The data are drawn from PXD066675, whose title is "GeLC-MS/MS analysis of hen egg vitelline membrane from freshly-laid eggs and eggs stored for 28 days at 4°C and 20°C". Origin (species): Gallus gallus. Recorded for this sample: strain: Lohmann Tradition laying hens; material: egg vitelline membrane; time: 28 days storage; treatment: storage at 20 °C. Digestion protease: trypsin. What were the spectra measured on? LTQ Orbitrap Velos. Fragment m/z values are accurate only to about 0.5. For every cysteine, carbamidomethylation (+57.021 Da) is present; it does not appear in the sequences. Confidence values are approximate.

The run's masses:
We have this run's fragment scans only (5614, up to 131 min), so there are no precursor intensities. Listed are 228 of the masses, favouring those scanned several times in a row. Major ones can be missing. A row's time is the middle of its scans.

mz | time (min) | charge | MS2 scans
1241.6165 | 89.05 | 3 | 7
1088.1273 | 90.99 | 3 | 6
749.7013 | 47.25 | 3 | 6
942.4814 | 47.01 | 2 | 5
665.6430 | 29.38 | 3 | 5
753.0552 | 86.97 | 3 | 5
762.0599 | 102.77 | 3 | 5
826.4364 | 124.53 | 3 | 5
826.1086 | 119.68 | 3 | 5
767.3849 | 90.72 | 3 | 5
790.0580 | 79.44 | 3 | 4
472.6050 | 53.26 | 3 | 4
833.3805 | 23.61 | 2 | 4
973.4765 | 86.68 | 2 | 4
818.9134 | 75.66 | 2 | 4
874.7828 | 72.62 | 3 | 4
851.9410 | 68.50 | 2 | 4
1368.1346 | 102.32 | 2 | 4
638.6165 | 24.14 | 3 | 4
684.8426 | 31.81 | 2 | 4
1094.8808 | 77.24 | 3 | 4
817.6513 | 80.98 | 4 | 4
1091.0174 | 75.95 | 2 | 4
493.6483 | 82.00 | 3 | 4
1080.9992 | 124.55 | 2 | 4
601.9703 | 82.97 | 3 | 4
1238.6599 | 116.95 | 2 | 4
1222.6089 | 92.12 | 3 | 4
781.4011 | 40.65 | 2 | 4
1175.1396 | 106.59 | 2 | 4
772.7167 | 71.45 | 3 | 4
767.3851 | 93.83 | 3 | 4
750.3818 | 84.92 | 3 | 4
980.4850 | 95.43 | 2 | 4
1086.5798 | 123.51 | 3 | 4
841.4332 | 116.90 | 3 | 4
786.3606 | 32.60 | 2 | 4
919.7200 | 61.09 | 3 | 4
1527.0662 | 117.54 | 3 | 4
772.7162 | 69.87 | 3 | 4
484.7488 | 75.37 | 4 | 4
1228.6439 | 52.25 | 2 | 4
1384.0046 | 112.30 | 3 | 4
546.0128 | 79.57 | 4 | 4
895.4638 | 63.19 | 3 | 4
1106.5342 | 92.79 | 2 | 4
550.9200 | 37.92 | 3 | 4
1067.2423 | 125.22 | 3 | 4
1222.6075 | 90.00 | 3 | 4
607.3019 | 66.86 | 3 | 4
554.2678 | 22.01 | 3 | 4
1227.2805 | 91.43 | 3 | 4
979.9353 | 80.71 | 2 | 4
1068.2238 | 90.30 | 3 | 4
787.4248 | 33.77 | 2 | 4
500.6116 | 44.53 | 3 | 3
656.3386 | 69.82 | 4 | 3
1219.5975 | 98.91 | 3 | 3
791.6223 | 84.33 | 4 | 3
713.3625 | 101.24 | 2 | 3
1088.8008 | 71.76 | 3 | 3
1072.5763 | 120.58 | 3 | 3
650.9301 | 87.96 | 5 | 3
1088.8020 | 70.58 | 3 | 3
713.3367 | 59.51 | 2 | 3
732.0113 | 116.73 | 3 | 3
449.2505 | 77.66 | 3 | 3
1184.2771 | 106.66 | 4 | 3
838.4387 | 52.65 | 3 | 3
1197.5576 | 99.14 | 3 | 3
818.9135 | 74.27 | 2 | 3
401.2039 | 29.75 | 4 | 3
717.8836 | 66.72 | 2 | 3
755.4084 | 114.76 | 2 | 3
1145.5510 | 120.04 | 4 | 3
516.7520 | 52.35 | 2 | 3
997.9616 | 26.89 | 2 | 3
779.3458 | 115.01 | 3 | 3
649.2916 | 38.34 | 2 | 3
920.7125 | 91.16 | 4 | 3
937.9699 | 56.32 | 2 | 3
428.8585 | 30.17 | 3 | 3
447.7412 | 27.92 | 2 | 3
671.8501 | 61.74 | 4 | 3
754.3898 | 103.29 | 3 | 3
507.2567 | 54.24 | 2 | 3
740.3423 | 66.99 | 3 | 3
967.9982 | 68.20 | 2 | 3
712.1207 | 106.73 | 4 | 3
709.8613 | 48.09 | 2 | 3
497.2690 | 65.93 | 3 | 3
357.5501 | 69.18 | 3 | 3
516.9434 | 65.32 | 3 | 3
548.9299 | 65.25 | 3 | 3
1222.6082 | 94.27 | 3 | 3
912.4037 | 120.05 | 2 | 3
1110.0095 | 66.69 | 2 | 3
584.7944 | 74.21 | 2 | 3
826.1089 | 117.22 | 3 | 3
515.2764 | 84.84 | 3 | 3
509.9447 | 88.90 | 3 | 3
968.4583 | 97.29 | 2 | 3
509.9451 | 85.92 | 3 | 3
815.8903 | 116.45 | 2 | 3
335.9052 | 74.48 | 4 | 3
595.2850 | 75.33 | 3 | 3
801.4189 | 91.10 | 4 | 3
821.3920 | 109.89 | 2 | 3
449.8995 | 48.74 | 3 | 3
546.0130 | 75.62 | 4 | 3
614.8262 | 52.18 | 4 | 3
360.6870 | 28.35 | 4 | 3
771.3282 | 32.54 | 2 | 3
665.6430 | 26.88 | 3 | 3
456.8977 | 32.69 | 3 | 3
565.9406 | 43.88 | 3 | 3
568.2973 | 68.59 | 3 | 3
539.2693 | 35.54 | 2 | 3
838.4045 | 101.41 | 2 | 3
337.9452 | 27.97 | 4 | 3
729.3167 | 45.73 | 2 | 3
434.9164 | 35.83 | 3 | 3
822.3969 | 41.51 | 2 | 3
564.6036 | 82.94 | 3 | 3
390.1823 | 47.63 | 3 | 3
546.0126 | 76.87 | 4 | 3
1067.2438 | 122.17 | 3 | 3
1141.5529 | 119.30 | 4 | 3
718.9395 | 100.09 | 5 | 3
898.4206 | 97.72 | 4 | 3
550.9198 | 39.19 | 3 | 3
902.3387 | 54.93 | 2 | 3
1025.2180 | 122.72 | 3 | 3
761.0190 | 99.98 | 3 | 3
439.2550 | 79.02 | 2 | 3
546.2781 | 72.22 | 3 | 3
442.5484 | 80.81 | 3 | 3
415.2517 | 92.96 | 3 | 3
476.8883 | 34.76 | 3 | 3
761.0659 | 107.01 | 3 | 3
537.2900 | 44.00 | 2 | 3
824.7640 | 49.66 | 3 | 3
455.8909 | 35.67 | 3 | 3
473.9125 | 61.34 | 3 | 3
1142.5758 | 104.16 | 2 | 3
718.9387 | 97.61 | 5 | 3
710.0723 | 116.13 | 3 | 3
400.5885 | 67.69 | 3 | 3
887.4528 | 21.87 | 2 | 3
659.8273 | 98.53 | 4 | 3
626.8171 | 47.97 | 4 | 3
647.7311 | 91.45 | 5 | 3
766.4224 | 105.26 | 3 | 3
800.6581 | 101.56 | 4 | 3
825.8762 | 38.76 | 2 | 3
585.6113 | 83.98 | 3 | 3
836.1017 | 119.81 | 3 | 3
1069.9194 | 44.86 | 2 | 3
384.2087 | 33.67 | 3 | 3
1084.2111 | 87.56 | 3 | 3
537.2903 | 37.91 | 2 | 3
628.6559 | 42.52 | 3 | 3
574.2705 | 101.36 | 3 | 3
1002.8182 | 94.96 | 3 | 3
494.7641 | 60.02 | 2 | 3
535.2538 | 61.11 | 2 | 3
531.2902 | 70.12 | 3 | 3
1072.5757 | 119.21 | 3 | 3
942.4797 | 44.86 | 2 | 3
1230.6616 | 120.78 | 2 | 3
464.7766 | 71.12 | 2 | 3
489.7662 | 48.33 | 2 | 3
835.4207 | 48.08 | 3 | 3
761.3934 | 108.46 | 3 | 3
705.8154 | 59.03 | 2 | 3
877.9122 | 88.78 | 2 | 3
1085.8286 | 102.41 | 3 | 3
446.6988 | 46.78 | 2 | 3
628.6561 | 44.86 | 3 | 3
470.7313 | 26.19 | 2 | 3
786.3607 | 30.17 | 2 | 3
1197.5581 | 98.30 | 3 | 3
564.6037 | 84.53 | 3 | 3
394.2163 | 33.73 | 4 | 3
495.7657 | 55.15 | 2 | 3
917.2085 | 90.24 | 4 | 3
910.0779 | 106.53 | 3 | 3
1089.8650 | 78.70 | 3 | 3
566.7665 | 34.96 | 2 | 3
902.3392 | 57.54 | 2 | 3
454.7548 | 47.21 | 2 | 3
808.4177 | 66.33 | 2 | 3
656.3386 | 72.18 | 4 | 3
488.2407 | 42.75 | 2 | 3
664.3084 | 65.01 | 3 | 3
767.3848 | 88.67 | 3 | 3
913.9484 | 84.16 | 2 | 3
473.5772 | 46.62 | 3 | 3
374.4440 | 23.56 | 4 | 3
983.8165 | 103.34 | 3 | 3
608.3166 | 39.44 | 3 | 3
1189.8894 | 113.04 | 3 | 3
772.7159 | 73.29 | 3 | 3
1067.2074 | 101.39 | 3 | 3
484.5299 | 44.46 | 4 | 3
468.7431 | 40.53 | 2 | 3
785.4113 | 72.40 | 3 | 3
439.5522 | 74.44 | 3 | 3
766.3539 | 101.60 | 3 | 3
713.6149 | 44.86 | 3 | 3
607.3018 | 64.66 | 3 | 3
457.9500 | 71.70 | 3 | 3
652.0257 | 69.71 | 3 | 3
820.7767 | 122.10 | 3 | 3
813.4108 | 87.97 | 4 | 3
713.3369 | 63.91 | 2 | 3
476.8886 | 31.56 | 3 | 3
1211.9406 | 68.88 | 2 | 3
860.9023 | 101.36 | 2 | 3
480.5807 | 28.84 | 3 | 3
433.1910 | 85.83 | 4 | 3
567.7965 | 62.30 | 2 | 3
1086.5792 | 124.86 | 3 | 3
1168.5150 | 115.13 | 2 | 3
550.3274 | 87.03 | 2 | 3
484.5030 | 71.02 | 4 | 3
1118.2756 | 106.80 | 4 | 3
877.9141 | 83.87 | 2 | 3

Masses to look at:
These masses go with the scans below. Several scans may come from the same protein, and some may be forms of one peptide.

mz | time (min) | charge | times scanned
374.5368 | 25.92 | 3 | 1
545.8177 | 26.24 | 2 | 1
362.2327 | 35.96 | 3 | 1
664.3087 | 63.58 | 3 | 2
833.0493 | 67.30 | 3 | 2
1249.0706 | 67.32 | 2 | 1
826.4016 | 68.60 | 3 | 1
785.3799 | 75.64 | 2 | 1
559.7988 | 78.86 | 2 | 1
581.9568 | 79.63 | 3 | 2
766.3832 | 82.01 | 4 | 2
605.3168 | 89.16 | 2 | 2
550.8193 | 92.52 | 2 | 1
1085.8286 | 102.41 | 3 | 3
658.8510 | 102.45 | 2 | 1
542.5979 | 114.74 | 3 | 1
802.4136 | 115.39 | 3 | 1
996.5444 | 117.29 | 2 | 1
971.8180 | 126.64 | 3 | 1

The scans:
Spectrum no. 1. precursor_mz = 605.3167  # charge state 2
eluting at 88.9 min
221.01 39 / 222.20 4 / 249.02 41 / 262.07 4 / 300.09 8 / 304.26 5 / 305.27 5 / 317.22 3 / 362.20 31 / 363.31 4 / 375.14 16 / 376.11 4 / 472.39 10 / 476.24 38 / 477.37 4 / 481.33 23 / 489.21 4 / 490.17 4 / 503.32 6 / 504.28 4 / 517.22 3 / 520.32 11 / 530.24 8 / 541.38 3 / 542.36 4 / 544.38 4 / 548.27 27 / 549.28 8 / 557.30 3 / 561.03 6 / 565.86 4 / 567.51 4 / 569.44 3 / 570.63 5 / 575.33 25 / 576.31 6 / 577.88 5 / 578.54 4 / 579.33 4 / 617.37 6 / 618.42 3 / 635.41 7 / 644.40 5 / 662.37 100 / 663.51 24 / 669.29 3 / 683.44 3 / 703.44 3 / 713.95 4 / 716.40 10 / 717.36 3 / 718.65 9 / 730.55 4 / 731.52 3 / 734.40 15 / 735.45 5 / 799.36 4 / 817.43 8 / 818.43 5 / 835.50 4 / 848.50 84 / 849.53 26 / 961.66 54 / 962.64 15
Fragment matches: 662.37 -> y6 | 848.50 -> y7 | 961.66 -> y8 | 249.02 -> b2 | 221.01 -> a2 | 476.24 -> y4 | 362.20 -> b3 | 548.27 -> b4 | 849.53 -> y7 iso1 | 575.33 -> y5 | 663.51 -> y6 iso1 | 481.33 -> y8²⁺ | 375.14 -> y3 | 962.64 -> y8 iso1 | 734.40 -> b6 | 520.32 -> a4 | 472.39 -> y8-H2O²⁺ | 716.40 -> b6-H2O | 549.28 -> b4 iso1 | 530.24 -> b4-H2O | 817.43 -> b7-H2O | 635.41 -> b5 | 617.37 -> b5-H2O | 576.31 -> y5 iso1 | 304.26 -> y2 | 644.40 -> y6-H2O | 818.43 -> b7-H2O iso1 | 735.45 -> b6 iso1 | 477.37 -> y4 iso1 | 363.31 -> b3 iso1 | 835.50 -> b7 | 376.11 -> y3 iso1 | 618.42 -> b5-H2O iso1 | 557.30 -> y5-H2O | 717.36 -> b6-H2O iso1
Proposed sequence: TFLWSVTAER, probability 99%

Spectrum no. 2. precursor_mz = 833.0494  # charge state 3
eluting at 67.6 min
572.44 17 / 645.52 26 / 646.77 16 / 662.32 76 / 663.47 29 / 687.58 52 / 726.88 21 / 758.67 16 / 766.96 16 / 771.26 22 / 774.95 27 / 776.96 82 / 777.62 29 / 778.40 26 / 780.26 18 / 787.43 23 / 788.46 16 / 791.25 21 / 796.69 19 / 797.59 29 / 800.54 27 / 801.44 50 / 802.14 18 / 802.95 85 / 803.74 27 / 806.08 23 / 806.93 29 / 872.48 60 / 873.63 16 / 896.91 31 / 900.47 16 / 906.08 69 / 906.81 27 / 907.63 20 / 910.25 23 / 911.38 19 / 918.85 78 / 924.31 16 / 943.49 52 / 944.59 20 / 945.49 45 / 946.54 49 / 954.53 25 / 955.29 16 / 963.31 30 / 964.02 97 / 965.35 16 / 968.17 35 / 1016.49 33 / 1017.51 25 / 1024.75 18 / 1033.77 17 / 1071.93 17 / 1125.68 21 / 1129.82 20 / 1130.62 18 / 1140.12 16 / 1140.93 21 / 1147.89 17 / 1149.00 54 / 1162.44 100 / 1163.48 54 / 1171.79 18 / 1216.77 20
Fragment matches: 1162.44 -> b20²⁺ | 776.96 -> y13²⁺ | 918.85 -> b16²⁺ | 662.32 -> y5 | 906.08 -> y15²⁺ | 945.49 -> b8 | 1016.49 -> b9 | 963.31 -> y16²⁺ | 663.47 -> y5 iso1 | 1017.51 -> b9 iso1
Proposed sequence: CAALRDEEAFTSWAARPCTER, probability 90%

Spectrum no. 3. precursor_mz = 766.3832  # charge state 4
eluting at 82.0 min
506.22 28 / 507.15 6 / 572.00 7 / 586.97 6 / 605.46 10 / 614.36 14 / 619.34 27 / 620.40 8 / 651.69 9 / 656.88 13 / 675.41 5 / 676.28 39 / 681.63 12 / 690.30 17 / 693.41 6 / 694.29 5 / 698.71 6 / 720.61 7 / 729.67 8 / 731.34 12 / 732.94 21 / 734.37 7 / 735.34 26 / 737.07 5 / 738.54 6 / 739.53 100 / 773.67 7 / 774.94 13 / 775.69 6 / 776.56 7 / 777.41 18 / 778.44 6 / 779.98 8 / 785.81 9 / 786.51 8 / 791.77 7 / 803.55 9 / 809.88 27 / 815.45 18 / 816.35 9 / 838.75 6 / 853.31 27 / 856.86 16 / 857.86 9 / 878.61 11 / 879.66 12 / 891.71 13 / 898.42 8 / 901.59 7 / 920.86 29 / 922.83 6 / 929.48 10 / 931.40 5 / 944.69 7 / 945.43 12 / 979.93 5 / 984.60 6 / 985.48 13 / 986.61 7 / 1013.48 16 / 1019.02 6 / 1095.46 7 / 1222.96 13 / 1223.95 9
Fragment matches: 920.86 -> b16²⁺ | 506.22 -> y4 | 619.34 -> y5 | 777.41 -> y7 | 690.30 -> y6 | 614.36 -> b16³⁺ | 1222.96 -> b22²⁺ | 774.94 -> b14²⁺ | 620.40 -> y5 iso1 | 1095.46 -> y10 | 984.60 -> b17²⁺ | 778.44 -> y7 iso1 | 693.41 -> b13²⁺ | 507.15 -> y4 iso1
Proposed sequence: CAIIKTSLGKVTLYYQQGCTSALNCGR, probability 90%

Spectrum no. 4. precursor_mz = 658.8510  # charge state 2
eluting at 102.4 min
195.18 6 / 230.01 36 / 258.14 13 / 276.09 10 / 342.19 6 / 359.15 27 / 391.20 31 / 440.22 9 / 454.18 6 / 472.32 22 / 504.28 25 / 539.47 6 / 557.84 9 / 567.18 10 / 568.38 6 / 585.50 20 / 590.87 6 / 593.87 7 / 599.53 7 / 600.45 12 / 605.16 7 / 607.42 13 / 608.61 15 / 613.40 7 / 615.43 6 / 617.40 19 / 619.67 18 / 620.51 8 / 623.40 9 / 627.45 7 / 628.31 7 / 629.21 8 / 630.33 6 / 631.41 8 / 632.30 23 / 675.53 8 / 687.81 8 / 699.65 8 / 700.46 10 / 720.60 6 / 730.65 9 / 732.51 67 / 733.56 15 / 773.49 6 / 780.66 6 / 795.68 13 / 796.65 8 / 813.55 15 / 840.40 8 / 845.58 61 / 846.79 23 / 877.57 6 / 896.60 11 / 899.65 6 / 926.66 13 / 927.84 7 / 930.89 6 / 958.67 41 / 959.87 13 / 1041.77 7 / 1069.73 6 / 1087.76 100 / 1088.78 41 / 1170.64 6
Fragment matches: 1087.76 -> y9 | 732.51 -> y6 | 845.58 -> y7 | 1088.78 -> y9 iso1 | 958.67 -> y8 | 230.01 -> b2 | 391.20 -> y3 | 359.15 -> b3 | 504.28 -> y4 | 472.32 -> b4 | 585.50 -> b5 | 617.40 -> y5 | 608.61 -> y10²⁺ | 813.55 -> b7 | 733.56 -> y6 iso1 | 926.66 -> b8 | 959.87 -> y8 iso1 | 795.68 -> b7-H2O | 600.45 -> y5-NH3 | 700.46 -> b6 | 276.09 -> y2 | 927.84 -> b8 iso1 | 1041.77 -> b9 | 342.19 -> b3-NH3 | 454.18 -> b4-H2O | 1170.64 -> b10 | 1069.73 -> y9-H2O
Proposed sequence: TQELLDILDEK, probability 99%

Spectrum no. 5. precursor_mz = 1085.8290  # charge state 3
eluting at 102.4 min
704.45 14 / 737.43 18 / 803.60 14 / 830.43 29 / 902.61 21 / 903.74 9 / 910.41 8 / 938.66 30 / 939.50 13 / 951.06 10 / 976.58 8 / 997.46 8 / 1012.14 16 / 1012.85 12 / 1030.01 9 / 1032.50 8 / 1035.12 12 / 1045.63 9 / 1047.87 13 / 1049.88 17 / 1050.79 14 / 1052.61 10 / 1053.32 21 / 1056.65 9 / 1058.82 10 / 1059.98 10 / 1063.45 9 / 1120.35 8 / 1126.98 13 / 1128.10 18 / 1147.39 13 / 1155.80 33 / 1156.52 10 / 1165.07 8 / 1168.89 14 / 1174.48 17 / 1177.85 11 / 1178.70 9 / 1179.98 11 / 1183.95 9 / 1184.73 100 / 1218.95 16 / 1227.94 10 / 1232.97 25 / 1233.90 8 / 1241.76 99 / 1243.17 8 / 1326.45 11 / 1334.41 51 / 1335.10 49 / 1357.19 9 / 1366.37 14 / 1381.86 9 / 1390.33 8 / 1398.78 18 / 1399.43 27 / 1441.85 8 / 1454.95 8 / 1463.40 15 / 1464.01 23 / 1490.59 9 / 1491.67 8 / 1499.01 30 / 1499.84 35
Fragment matches: 1334.41 -> y24²⁺ | 1155.80 -> y21²⁺ | 938.66 -> y17²⁺ | 1499.01 -> y27²⁺ | 830.43 -> y15²⁺ | 902.61 -> y8 | 1128.10 -> b20²⁺ | 1398.78 -> y25²⁺ | 1012.14 -> y18²⁺ | 1463.40 -> y26²⁺ | 803.60 -> y7 | 704.45 -> y6 | 1126.98 -> y20²⁺ | 1035.12 -> b18²⁺ | 1177.85 -> b21²⁺ | 1183.95 -> y22²⁺ | 903.74 -> y8 iso1 | 910.41 -> y16²⁺
Proposed sequence: VCAEEWNGGETFGCSVREEGVVVAEESIR, probability 99%

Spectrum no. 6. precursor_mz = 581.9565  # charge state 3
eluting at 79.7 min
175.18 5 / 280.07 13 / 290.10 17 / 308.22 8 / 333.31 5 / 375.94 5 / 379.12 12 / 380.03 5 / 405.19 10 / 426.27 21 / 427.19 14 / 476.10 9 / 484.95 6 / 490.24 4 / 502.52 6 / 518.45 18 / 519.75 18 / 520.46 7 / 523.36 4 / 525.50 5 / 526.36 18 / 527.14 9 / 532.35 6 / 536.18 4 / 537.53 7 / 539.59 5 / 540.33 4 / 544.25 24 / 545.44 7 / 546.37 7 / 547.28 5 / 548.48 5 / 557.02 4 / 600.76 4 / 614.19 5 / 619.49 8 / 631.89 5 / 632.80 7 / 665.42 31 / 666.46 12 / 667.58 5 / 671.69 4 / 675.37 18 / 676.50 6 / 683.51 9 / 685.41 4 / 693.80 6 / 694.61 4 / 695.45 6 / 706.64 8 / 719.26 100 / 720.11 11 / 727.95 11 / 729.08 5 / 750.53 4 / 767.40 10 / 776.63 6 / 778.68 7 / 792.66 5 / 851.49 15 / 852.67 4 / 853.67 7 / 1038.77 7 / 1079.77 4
Fragment matches: 719.26 -> y12²⁺ | 665.42 -> y5 | 519.75 -> y8²⁺ | 518.45 -> y4 | 290.10 -> y2 or b2-H2O | 280.07 -> a2 | 666.46 -> y5 iso1 | 379.12 -> b3 | 727.95 -> b12²⁺ | 405.19 -> y3 | 683.51 -> y11²⁺ | 619.49 -> y10²⁺ | 308.22 -> b2 | 778.68 -> y6 | 1038.77 -> y8 | 792.66 -> y13²⁺ | 175.18 -> y1 | 540.33 -> b9²⁺ | 1079.77 -> b9 | 490.24 -> b4-NH3
Proposed sequence: CFAQAKPYIFLDDR, probability 99%

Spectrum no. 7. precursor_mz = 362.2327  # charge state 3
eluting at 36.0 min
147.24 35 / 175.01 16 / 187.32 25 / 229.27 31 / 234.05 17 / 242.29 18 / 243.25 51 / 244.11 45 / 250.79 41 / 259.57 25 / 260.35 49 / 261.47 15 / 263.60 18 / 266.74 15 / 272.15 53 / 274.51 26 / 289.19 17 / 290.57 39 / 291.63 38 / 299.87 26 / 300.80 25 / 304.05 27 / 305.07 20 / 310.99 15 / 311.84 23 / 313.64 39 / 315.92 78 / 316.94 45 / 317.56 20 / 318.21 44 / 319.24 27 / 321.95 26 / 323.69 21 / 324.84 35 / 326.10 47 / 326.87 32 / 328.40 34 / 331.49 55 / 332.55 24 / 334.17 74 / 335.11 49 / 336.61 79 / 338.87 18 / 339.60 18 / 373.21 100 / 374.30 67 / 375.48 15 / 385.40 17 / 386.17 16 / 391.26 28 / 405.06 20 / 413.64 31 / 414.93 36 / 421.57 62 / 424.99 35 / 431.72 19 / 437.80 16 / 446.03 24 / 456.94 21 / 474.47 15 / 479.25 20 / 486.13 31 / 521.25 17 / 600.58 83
Fragment matches: 373.21 -> y3 | 600.58 -> y6 | 421.57 -> y8²⁺ | 272.15 -> b5²⁺ or y5²⁺ | 260.35 -> y2 | 147.24 -> y1 | 413.64 -> b8²⁺ | 242.29 -> y2-H2O
Proposed sequence: SRLQGGLLLK, probability 98%

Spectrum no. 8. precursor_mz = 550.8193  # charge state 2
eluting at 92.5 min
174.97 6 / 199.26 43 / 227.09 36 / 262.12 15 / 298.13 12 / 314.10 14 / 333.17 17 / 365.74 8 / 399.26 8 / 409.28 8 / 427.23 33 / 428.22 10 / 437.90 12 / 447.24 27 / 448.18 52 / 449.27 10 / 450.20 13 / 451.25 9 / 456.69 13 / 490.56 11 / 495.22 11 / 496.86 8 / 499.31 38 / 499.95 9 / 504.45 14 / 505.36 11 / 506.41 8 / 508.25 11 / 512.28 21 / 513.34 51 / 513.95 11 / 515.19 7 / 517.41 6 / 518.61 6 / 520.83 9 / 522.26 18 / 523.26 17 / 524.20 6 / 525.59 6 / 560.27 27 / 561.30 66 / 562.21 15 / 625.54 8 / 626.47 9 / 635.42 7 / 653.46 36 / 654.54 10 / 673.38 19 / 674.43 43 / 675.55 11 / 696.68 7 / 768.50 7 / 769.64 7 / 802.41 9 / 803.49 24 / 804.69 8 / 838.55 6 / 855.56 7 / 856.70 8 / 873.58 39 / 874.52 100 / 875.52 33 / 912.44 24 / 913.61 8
Fragment matches: 874.52 -> y8 | 561.30 -> y5 | 448.18 -> y4 | 199.26 -> a2 | 674.43 -> y6 | 227.09 -> b2 | 653.46 -> b6 | 875.52 -> y8 iso1 | 427.23 -> b4 | 803.49 -> y7 | 522.26 -> b5-H2O | 333.17 -> y3 | 262.12 -> y2 | 562.21 -> y5 iso1 | 437.90 -> y8²⁺ | 298.13 -> b3 | 675.55 -> y6 iso1 | 449.27 -> y4 iso1 | 428.22 -> b4 iso1 | 654.54 -> b6 iso1 | 399.26 -> a4 | 409.28 -> b4-H2O | 768.50 -> b7 | 635.42 -> b6-H2O | 174.97 -> y1
Proposed sequence: LLAELLN(deam)ASR, probability 99%

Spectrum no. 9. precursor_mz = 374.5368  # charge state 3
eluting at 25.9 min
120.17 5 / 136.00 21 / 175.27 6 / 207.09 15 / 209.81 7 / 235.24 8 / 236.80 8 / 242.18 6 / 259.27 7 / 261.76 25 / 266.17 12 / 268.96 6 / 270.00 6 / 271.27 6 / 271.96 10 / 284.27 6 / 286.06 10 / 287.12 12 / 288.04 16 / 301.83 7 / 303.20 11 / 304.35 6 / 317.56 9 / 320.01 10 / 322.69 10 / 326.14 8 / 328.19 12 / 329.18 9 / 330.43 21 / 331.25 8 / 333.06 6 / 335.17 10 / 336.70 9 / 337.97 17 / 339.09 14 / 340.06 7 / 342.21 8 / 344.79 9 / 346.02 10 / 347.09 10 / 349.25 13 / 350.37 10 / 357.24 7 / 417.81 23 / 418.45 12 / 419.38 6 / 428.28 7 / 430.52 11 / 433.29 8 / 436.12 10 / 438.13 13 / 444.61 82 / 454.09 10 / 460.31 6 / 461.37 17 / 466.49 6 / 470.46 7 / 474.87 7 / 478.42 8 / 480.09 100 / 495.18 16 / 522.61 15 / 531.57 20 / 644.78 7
Fragment matches: 480.09 -> y8²⁺ | 444.61 -> y7²⁺ | 531.57 -> y4 | 349.25 -> b3 | 266.17 -> y4²⁺ | 418.45 -> y3 | 303.20 -> y2 | 235.24 -> b2 | 478.42 -> b4 | 460.31 -> b4-H2O
Proposed sequence: YANELLDRK, probability 99%

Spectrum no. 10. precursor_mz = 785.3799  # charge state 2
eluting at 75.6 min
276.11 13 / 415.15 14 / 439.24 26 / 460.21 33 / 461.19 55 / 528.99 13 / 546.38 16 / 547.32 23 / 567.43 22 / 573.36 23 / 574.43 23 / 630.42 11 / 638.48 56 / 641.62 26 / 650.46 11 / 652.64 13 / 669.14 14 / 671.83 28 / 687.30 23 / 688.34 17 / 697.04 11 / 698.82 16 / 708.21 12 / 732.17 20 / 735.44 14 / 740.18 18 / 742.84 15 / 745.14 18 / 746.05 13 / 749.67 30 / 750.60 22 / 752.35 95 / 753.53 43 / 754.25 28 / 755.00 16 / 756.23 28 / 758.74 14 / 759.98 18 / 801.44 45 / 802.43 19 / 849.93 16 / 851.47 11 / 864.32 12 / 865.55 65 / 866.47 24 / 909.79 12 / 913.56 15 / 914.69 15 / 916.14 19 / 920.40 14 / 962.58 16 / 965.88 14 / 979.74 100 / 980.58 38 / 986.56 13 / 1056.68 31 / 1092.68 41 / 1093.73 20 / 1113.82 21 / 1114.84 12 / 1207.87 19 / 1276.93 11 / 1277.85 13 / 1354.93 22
Fragment matches: 979.74 -> y8 | 752.35 -> y6 | 865.55 -> y7 | 638.48 -> y5 | 461.19 -> b4-NH3 | 801.44 -> b7-NH3 | 753.53 -> y6 iso1 | 1092.68 -> y9 | 980.58 -> y8 iso1 | 460.21 -> b4-H2O | 439.24 -> y3 | 866.47 -> y7 iso1 | 574.43 -> b5-NH3 | 573.36 -> b5-H2O | 687.30 -> b6-H2O | 1354.93 -> y11 | 567.43 -> y4 | 1093.73 -> y9 iso1 | 802.43 -> b7-NH3 iso1 | 1207.87 -> y10 | 962.58 -> y8-NH3 | 914.69 -> b8-H2O | 735.44 -> y6-NH3 | 986.56 -> b9-NH3 | 276.11 -> y2
Proposed sequence: QSFDLNLNAQYEK, probability 99%

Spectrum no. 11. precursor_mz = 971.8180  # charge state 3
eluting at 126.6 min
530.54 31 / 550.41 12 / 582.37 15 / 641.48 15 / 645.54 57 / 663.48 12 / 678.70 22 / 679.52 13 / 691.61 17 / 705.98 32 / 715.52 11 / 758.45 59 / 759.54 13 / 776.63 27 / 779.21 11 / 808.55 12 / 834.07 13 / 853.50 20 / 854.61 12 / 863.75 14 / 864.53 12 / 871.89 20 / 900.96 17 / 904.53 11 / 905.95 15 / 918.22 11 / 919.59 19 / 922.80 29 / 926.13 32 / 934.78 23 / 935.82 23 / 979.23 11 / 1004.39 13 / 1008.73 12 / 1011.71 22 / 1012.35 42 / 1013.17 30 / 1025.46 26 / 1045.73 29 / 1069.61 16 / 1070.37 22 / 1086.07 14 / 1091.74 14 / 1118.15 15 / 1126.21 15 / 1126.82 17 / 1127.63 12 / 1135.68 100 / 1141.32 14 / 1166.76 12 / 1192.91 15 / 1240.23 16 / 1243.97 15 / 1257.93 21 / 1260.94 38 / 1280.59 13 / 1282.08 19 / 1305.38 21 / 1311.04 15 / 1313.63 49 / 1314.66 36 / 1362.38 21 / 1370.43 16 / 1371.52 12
Fragment matches: 758.45 -> y6 | 645.54 -> y5 | 1313.63 -> b23²⁺ | 1260.94 -> y11 | 926.13 -> b16-H2O²⁺ | 530.54 -> y4 | 1045.73 -> y9 | 776.63 -> b6 | 934.78 -> b8 | 871.89 -> y7 | 1370.43 -> b24²⁺ or y24-H2O²⁺ | 1240.23 -> y22²⁺ | 1126.21 -> y20²⁺ or b20-H2O²⁺ | 863.75 -> b7 | 759.54 -> y6 iso1 | 663.48 -> b5 | 550.41 -> b4
Proposed sequence: RYDDLLSAFQAEMLNTSSLLDQLNR, probability 99%

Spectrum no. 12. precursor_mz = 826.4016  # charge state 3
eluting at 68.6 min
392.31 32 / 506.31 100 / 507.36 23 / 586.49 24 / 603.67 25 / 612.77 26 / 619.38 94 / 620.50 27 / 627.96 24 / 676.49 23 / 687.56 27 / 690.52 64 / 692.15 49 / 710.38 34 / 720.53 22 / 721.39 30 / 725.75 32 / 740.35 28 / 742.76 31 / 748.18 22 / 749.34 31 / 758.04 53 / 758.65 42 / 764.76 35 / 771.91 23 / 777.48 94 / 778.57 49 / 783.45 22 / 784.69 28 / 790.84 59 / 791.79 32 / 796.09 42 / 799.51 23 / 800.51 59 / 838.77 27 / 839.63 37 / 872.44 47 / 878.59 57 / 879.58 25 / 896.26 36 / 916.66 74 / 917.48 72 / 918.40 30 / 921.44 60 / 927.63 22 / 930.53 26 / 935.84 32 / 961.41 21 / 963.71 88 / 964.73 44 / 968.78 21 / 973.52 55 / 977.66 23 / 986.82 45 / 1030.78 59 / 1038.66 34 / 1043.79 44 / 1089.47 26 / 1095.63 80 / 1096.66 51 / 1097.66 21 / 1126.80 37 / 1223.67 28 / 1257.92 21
Relative to scan 3, this peptide measures about 585.32 Da lighter. Shared peaks include that scan's y4, y5, y6, y7 and y10. Shifted by that mass, divided by the ion's charge: scan 3's b16²⁺ to 627.96 (b11²⁺ here), b17²⁺ to 692.15 (b12²⁺ here).
Fragment matches: 506.31 -> y4 | 777.48 -> y7 | 619.38 -> y5 | 963.71 -> b9 | 1095.63 -> y10 | 690.52 -> y6 | 800.51 -> b14²⁺ | 878.59 -> y8 | 758.04 -> y13²⁺ | 1096.66 -> y10 iso1 | 692.15 -> b12²⁺ | 778.57 -> y7 iso1 | 986.82 -> b18²⁺ | 1043.79 -> b19²⁺ | 964.73 -> b9 iso1 | 1126.80 -> b10 | 839.63 -> y14²⁺ | 896.26 -> y15²⁺ | 1038.66 -> y9 | 392.31 -> y3 | 1223.67 -> y11 | 687.56 -> b7 | 620.50 -> y5 iso1 | 612.77 -> y11²⁺ | 879.58 -> y8 iso1 | 627.96 -> b11²⁺ | 586.49 -> b6 | 977.66 -> b18-H2O²⁺ | 507.36 -> y4 iso1 | 676.49 -> y12²⁺ | 720.53 -> b13²⁺
Proposed sequence: TSLGKVTLYYQQGCTSALNCGR, probability 99%

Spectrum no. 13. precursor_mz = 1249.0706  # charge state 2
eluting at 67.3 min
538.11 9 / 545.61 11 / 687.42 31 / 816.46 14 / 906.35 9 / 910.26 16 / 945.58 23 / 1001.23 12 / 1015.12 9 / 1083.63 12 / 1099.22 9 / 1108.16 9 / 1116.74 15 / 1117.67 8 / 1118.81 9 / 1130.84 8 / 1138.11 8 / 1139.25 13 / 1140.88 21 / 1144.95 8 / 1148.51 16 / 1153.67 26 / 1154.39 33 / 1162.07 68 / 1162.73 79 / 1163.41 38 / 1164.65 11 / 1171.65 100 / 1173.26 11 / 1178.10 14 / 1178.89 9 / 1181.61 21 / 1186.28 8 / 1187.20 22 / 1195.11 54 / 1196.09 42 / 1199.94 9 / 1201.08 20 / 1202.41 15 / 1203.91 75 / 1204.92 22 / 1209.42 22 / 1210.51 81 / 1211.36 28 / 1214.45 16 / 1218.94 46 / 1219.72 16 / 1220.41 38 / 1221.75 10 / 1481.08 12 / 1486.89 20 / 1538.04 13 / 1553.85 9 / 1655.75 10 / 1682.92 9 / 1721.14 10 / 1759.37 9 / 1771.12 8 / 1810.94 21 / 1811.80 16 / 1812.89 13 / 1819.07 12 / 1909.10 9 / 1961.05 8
Fragment matches: 1162.07 -> b20²⁺ | 1163.41 -> b10 | 687.42 -> b6 | 945.58 -> b8 | 1810.94 -> y15 | 1811.80 -> y15 iso1 | 816.46 -> b7
Proposed sequence: CAALRDEEAFTSWAARPCTER, probability 90%

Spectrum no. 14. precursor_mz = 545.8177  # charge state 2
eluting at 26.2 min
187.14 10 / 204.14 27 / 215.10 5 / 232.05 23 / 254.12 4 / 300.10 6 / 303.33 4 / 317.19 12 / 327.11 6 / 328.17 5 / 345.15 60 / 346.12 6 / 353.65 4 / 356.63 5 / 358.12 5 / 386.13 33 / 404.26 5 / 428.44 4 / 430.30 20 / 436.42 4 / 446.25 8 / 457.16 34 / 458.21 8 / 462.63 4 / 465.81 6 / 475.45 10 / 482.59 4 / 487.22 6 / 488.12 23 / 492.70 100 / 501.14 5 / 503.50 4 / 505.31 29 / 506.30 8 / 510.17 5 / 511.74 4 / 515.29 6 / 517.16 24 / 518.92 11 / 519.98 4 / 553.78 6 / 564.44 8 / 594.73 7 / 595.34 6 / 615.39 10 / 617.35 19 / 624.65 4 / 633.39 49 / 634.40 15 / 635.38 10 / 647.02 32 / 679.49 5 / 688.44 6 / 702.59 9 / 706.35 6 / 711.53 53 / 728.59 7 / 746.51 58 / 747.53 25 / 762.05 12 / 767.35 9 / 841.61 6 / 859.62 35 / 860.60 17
Fragment matches: 345.15 -> b3 | 746.51 -> y7 | 633.39 -> y6 | 859.62 -> y8 | 505.31 -> y5 | 204.14 -> y2 | 747.53 -> y7 iso1 | 232.05 -> b2 | 430.30 -> y8²⁺ or a4 | 860.60 -> y8 iso1 | 634.40 -> y6 iso1 | 317.19 -> y3 or a3 | 615.39 -> y6-H2O | 187.14 -> y2-NH3 | 458.21 -> b4 | 506.30 -> y5 iso1 | 465.81 -> y9²⁺ | 327.11 -> b3-H2O | 300.10 -> y3-NH3 | 487.22 -> y5-H2O | 841.61 -> y8-H2O | 404.26 -> y4
Proposed sequence: CAIIKTSLGK, probability 99%

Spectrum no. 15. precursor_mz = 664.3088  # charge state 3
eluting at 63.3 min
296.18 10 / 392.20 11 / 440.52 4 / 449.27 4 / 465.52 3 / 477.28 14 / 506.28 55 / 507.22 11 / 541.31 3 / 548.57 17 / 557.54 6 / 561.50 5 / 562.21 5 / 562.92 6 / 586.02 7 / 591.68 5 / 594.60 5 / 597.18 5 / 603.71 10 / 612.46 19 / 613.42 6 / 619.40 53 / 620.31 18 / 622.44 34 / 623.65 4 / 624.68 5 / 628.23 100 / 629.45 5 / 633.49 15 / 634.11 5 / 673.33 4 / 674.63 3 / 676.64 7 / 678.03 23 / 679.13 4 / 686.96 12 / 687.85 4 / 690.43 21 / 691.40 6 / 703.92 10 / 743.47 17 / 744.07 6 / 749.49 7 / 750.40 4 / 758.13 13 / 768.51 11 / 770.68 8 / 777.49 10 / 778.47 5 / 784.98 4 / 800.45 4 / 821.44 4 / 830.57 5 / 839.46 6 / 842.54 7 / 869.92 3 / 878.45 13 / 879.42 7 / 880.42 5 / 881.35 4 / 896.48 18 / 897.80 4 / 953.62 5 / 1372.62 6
Compared with scan 12, this peptide measures about 486.28 Da lighter. Shared peaks include that scan's y4, y5, y6, y7, y8, y11²⁺, y13²⁺ and y14²⁺. Moved by the same mass, divided by the ion's charge: that scan's b14²⁺ to 557.54 (b9²⁺ here), b18²⁺ to 743.47 (b13²⁺ here), b19²⁺ to 800.45 (b14²⁺ here).
Fragment matches: 506.28 -> y4 | 619.40 -> y5 | 622.44 -> b5-H2O | 678.03 -> b12-H2O²⁺ | 690.43 -> y6 | 612.46 -> y11²⁺ | 620.31 -> y5 iso1 | 896.48 -> b7 | 548.57 -> y10²⁺ or b9-H2O²⁺ | 743.47 -> b13²⁺ | 477.28 -> b4 or b8²⁺ | 878.45 -> y8 | 758.13 -> y13²⁺ | 686.96 -> b12²⁺ | 392.20 -> y3 | 507.22 -> y4 iso1 | 768.51 -> b6 | 296.18 -> b3-H2O | 777.49 -> y7 | 691.40 -> y6 iso1 | 1372.62 -> b12 | 839.46 -> y14²⁺ | 557.54 -> b9²⁺ | 953.62 -> b8 | 778.47 -> y7 iso1 | 673.33 -> y6-NH3 | 800.45 -> b14²⁺
Proposed sequence: VTLYYQQGCTSALNCGR, probability 99%

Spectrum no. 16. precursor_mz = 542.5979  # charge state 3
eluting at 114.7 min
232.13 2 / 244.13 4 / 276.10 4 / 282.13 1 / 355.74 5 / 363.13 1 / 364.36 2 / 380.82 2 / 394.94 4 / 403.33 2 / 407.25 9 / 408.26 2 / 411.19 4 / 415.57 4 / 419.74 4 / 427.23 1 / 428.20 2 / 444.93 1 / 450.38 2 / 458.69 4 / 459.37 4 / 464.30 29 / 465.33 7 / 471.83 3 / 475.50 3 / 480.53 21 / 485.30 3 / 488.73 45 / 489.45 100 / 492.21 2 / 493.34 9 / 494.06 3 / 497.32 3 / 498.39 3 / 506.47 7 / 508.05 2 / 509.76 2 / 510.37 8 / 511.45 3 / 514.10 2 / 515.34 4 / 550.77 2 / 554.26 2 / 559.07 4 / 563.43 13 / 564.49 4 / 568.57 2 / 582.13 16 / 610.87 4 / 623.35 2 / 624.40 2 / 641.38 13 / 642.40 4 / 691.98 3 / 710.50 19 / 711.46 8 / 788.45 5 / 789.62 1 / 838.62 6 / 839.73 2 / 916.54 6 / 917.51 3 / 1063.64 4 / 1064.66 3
Fragment matches: 464.30 -> y4 | 710.50 -> y6 | 582.13 -> b9²⁺ | 641.38 -> b5 | 563.43 -> y5 | 407.25 -> y3 | 493.34 -> y8²⁺ or b4-NH3 | 711.46 -> y6 iso1 | 510.37 -> b4 | 465.33 -> y4 iso1 | 916.54 -> b7 | 838.62 -> y7 | 788.45 -> b6 | 355.74 -> y6²⁺ | 1063.64 -> b8 | 642.40 -> b5 iso1 | 394.94 -> b6²⁺ | 559.07 -> y9²⁺ | 564.49 -> y5 iso1 | 419.74 -> y7²⁺ | 917.51 -> b7 iso1 | 691.98 -> b11²⁺ | 511.45 -> b4 iso1 | 1064.66 -> b8 iso1 | 408.26 -> y3 iso1 | 839.73 -> y7 iso1 | 789.62 -> b6 iso1
Proposed sequence: FSFQMFQFVGYPK, probability 99%

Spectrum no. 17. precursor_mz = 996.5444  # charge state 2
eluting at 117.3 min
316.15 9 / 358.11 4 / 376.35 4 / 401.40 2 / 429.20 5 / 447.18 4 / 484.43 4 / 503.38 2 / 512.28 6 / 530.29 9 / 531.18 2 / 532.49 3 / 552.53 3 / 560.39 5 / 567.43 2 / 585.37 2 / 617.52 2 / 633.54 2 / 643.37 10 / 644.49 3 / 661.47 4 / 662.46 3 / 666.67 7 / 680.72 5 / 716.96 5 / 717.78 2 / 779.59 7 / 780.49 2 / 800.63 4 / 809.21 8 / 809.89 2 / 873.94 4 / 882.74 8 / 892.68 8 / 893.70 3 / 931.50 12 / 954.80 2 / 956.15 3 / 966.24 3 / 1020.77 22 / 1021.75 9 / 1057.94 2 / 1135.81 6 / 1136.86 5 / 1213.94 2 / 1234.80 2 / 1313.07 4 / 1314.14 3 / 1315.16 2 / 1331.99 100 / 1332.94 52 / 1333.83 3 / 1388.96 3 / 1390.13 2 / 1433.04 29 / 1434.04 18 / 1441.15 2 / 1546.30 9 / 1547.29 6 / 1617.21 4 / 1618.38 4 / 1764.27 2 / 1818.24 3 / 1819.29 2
Fragment matches: 1331.99 -> y11 | 1332.94 -> y11 iso1 | 1433.04 -> y12 | 1020.77 -> y8 | 1434.04 -> y12 iso1 | 931.50 -> y16²⁺ | 643.37 -> b6-H2O | 1021.75 -> y8 iso1 | 892.68 -> y7 | 809.21 -> y14²⁺ | 882.74 -> y15²⁺ | 666.67 -> y11²⁺ | 779.59 -> y6 | 1135.81 -> y9 | 680.72 -> y5 | 560.39 -> b5 | 1136.86 -> y9 iso1 | 1617.21 -> y14 | 376.35 -> b3 | 1618.38 -> y14 iso1 | 1313.07 -> b12 | 661.47 -> b6 | 532.49 -> a5 | 1314.14 -> b12 iso1 | 552.53 -> y4 | 1818.24 -> b16 | 893.70 -> y7 iso1 | 954.80 -> b9-H2O | 1234.80 -> y10 | 1764.27 -> y15 | 1213.94 -> b11 | 780.49 -> y6 iso1 | 633.54 -> a6 | 1819.29 -> b16 iso1
Proposed sequence: MPFALTPVDKLVQFMVR, probability 99%

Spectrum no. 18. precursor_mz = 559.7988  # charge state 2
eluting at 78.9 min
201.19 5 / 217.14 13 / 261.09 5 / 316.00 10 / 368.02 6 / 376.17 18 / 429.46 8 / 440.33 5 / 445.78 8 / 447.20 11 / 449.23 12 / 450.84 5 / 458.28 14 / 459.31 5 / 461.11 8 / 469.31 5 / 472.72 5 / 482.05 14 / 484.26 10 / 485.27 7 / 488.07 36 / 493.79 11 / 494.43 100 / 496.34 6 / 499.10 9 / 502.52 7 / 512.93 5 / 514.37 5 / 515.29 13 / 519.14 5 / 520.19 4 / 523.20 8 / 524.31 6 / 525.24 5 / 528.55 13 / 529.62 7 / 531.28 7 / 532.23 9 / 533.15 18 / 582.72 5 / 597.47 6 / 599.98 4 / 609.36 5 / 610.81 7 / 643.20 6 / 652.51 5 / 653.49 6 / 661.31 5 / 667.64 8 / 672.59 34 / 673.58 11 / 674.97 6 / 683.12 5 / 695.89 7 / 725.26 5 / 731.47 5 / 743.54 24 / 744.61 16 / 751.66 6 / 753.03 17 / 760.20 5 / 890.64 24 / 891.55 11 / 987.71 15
Against scan 17, the neutral mass is about 873.49 Da lighter. The peaks in common include that scan's b3 and b6. Shifted by that mass, divided by the ion's charge: that scan's y11 to 458.28 (y4 here), y14 to 743.54 (y7 here), y15 to 890.64 (y8 here), y15²⁺ to 445.78 (y8²⁺ here), y16²⁺ to 494.43 (y9²⁺ here).
Fragment matches: 494.43 -> y9²⁺ | 672.59 -> y6 | 743.54 -> y7 | 890.64 -> y8 | 376.17 -> b3 | 987.71 -> y9 | 458.28 -> y4 | 673.58 -> y6 iso1 | 891.55 -> y8 iso1 | 447.20 -> b4 | 445.78 -> y8²⁺ | 201.19 -> a2 | 661.31 -> b6 | 459.31 -> y4 iso1 | 440.33 -> y4-H2O
Proposed sequence: MPFALTPVDK, probability 99%

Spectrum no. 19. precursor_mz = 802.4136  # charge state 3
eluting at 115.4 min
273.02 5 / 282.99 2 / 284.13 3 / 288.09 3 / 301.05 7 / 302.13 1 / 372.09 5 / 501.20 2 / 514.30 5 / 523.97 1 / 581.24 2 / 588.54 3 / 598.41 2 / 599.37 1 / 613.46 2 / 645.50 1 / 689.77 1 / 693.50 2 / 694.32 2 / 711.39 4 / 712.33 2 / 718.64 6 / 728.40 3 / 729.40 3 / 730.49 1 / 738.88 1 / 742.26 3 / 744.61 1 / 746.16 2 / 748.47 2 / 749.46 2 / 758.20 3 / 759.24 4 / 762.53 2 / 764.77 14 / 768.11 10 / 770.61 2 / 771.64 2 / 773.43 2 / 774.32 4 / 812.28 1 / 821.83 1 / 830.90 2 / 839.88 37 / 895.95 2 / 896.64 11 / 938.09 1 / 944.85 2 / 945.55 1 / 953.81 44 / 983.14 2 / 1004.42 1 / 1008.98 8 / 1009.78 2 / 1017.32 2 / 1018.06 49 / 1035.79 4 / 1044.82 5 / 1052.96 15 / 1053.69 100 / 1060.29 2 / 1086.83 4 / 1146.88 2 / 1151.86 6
Fragment matches: 839.88 -> y14²⁺ | 1052.96 -> y18²⁺ | 764.77 -> y19³⁺ | 1008.98 -> y17-NH3²⁺ or y17-H2O²⁺ | 301.05 -> b2 | 718.64 -> y12²⁺ | 372.09 -> b3 | 273.02 -> a2 | 514.30 -> y4 | 284.13 -> b2-NH3 | 728.40 -> b6 | 588.54 -> y10²⁺ | 288.09 -> y2 | 895.95 -> y15²⁺ | 501.20 -> b4 | 613.46 -> y5
Proposed sequence: NWAENLNQFIETGFKVPEIR, probability 99%

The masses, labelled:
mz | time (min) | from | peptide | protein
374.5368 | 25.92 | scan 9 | YANELLDRK | APOB
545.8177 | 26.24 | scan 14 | CAIIKTSLGK | HEP21
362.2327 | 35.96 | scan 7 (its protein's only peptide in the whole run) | SRLQGGLLLK | acid phosphatase (A0A8V0Z7J9) (rests on one peptide)
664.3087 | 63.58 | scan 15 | VTLYYQQGCTSALNCGR | HEP21
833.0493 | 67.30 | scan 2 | CAALRDEEAFTSWAARPCTER | Ovocleidin-17 (Q9PRS8)
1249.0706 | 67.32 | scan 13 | CAALRDEEAFTSWAARPCTER | Ovocleidin-17 (Q9PRS8)
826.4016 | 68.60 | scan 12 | TSLGKVTLYYQQGCTSALNCGR | HEP21
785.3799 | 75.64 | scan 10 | QSFDLNLNAQYEK | APOB
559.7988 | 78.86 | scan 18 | MPFALTPVDK | UMOD
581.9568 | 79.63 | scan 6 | CFAQAKPYIFLDDR | A2ML1
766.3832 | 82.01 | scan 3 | CAIIKTSLGKVTLYYQQGCTSALNCGR | HEP21
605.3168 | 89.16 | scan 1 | TFLWSVTAER | A2ML1
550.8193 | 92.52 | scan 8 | LLAELLN(deam)ASR | Ovocleidin-17 (Q9PRS8)
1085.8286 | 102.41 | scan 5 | VCAEEWNGGETFGCSVREEGVVVAEESIR | Ig-like domain-containing protein (A0A8V0XEJ5)
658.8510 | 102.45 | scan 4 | TQELLDILDEK | A2ML1
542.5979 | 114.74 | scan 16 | FSFQMFQFVGYPK | UMOD
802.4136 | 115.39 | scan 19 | NWAENLNQFIETGFKVPEIR | APOB
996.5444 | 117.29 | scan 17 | MPFALTPVDKLVQFMVR | UMOD
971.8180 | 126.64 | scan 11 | RYDDLLSAFQAEMLNTSSLLDQLNR | CLU

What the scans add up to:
- Scans 1, 4 and 6: 3 peptides of Alpha-2-macroglobulin like 1 (A2ML1, A0A8V0ZQ48). These scans cover residues 427-436, 619-632 and 728-738 of its 1028 residues.
- Scans 2, 8 and 13: 2 peptides of Ovocleidin-17 (Q9PRS8). These scans cover residues 53-62 and 113-133 of its 142 residues.
- Scans 3, 12, 14 and 15: 4 peptides of HEP21 secreted LY6/PLAUR domain containing, MHCB region (HEP21, E6N1V2). These scans cover residues 49-75 of its 107 residues.
- Scans 9, 10 and 19: 3 peptides of Apolipoprotein B (APOB, A0A8V0XV56). These scans cover residues 1199-1207, 2563-2582 and 3158-3170 of its 4631 residues.
- Scans 16, 17 and 18: 3 peptides of Uromodulin (UMOD, A0A8V0ZX78). These scans cover residues 194-210 and 306-318 of its 419 residues.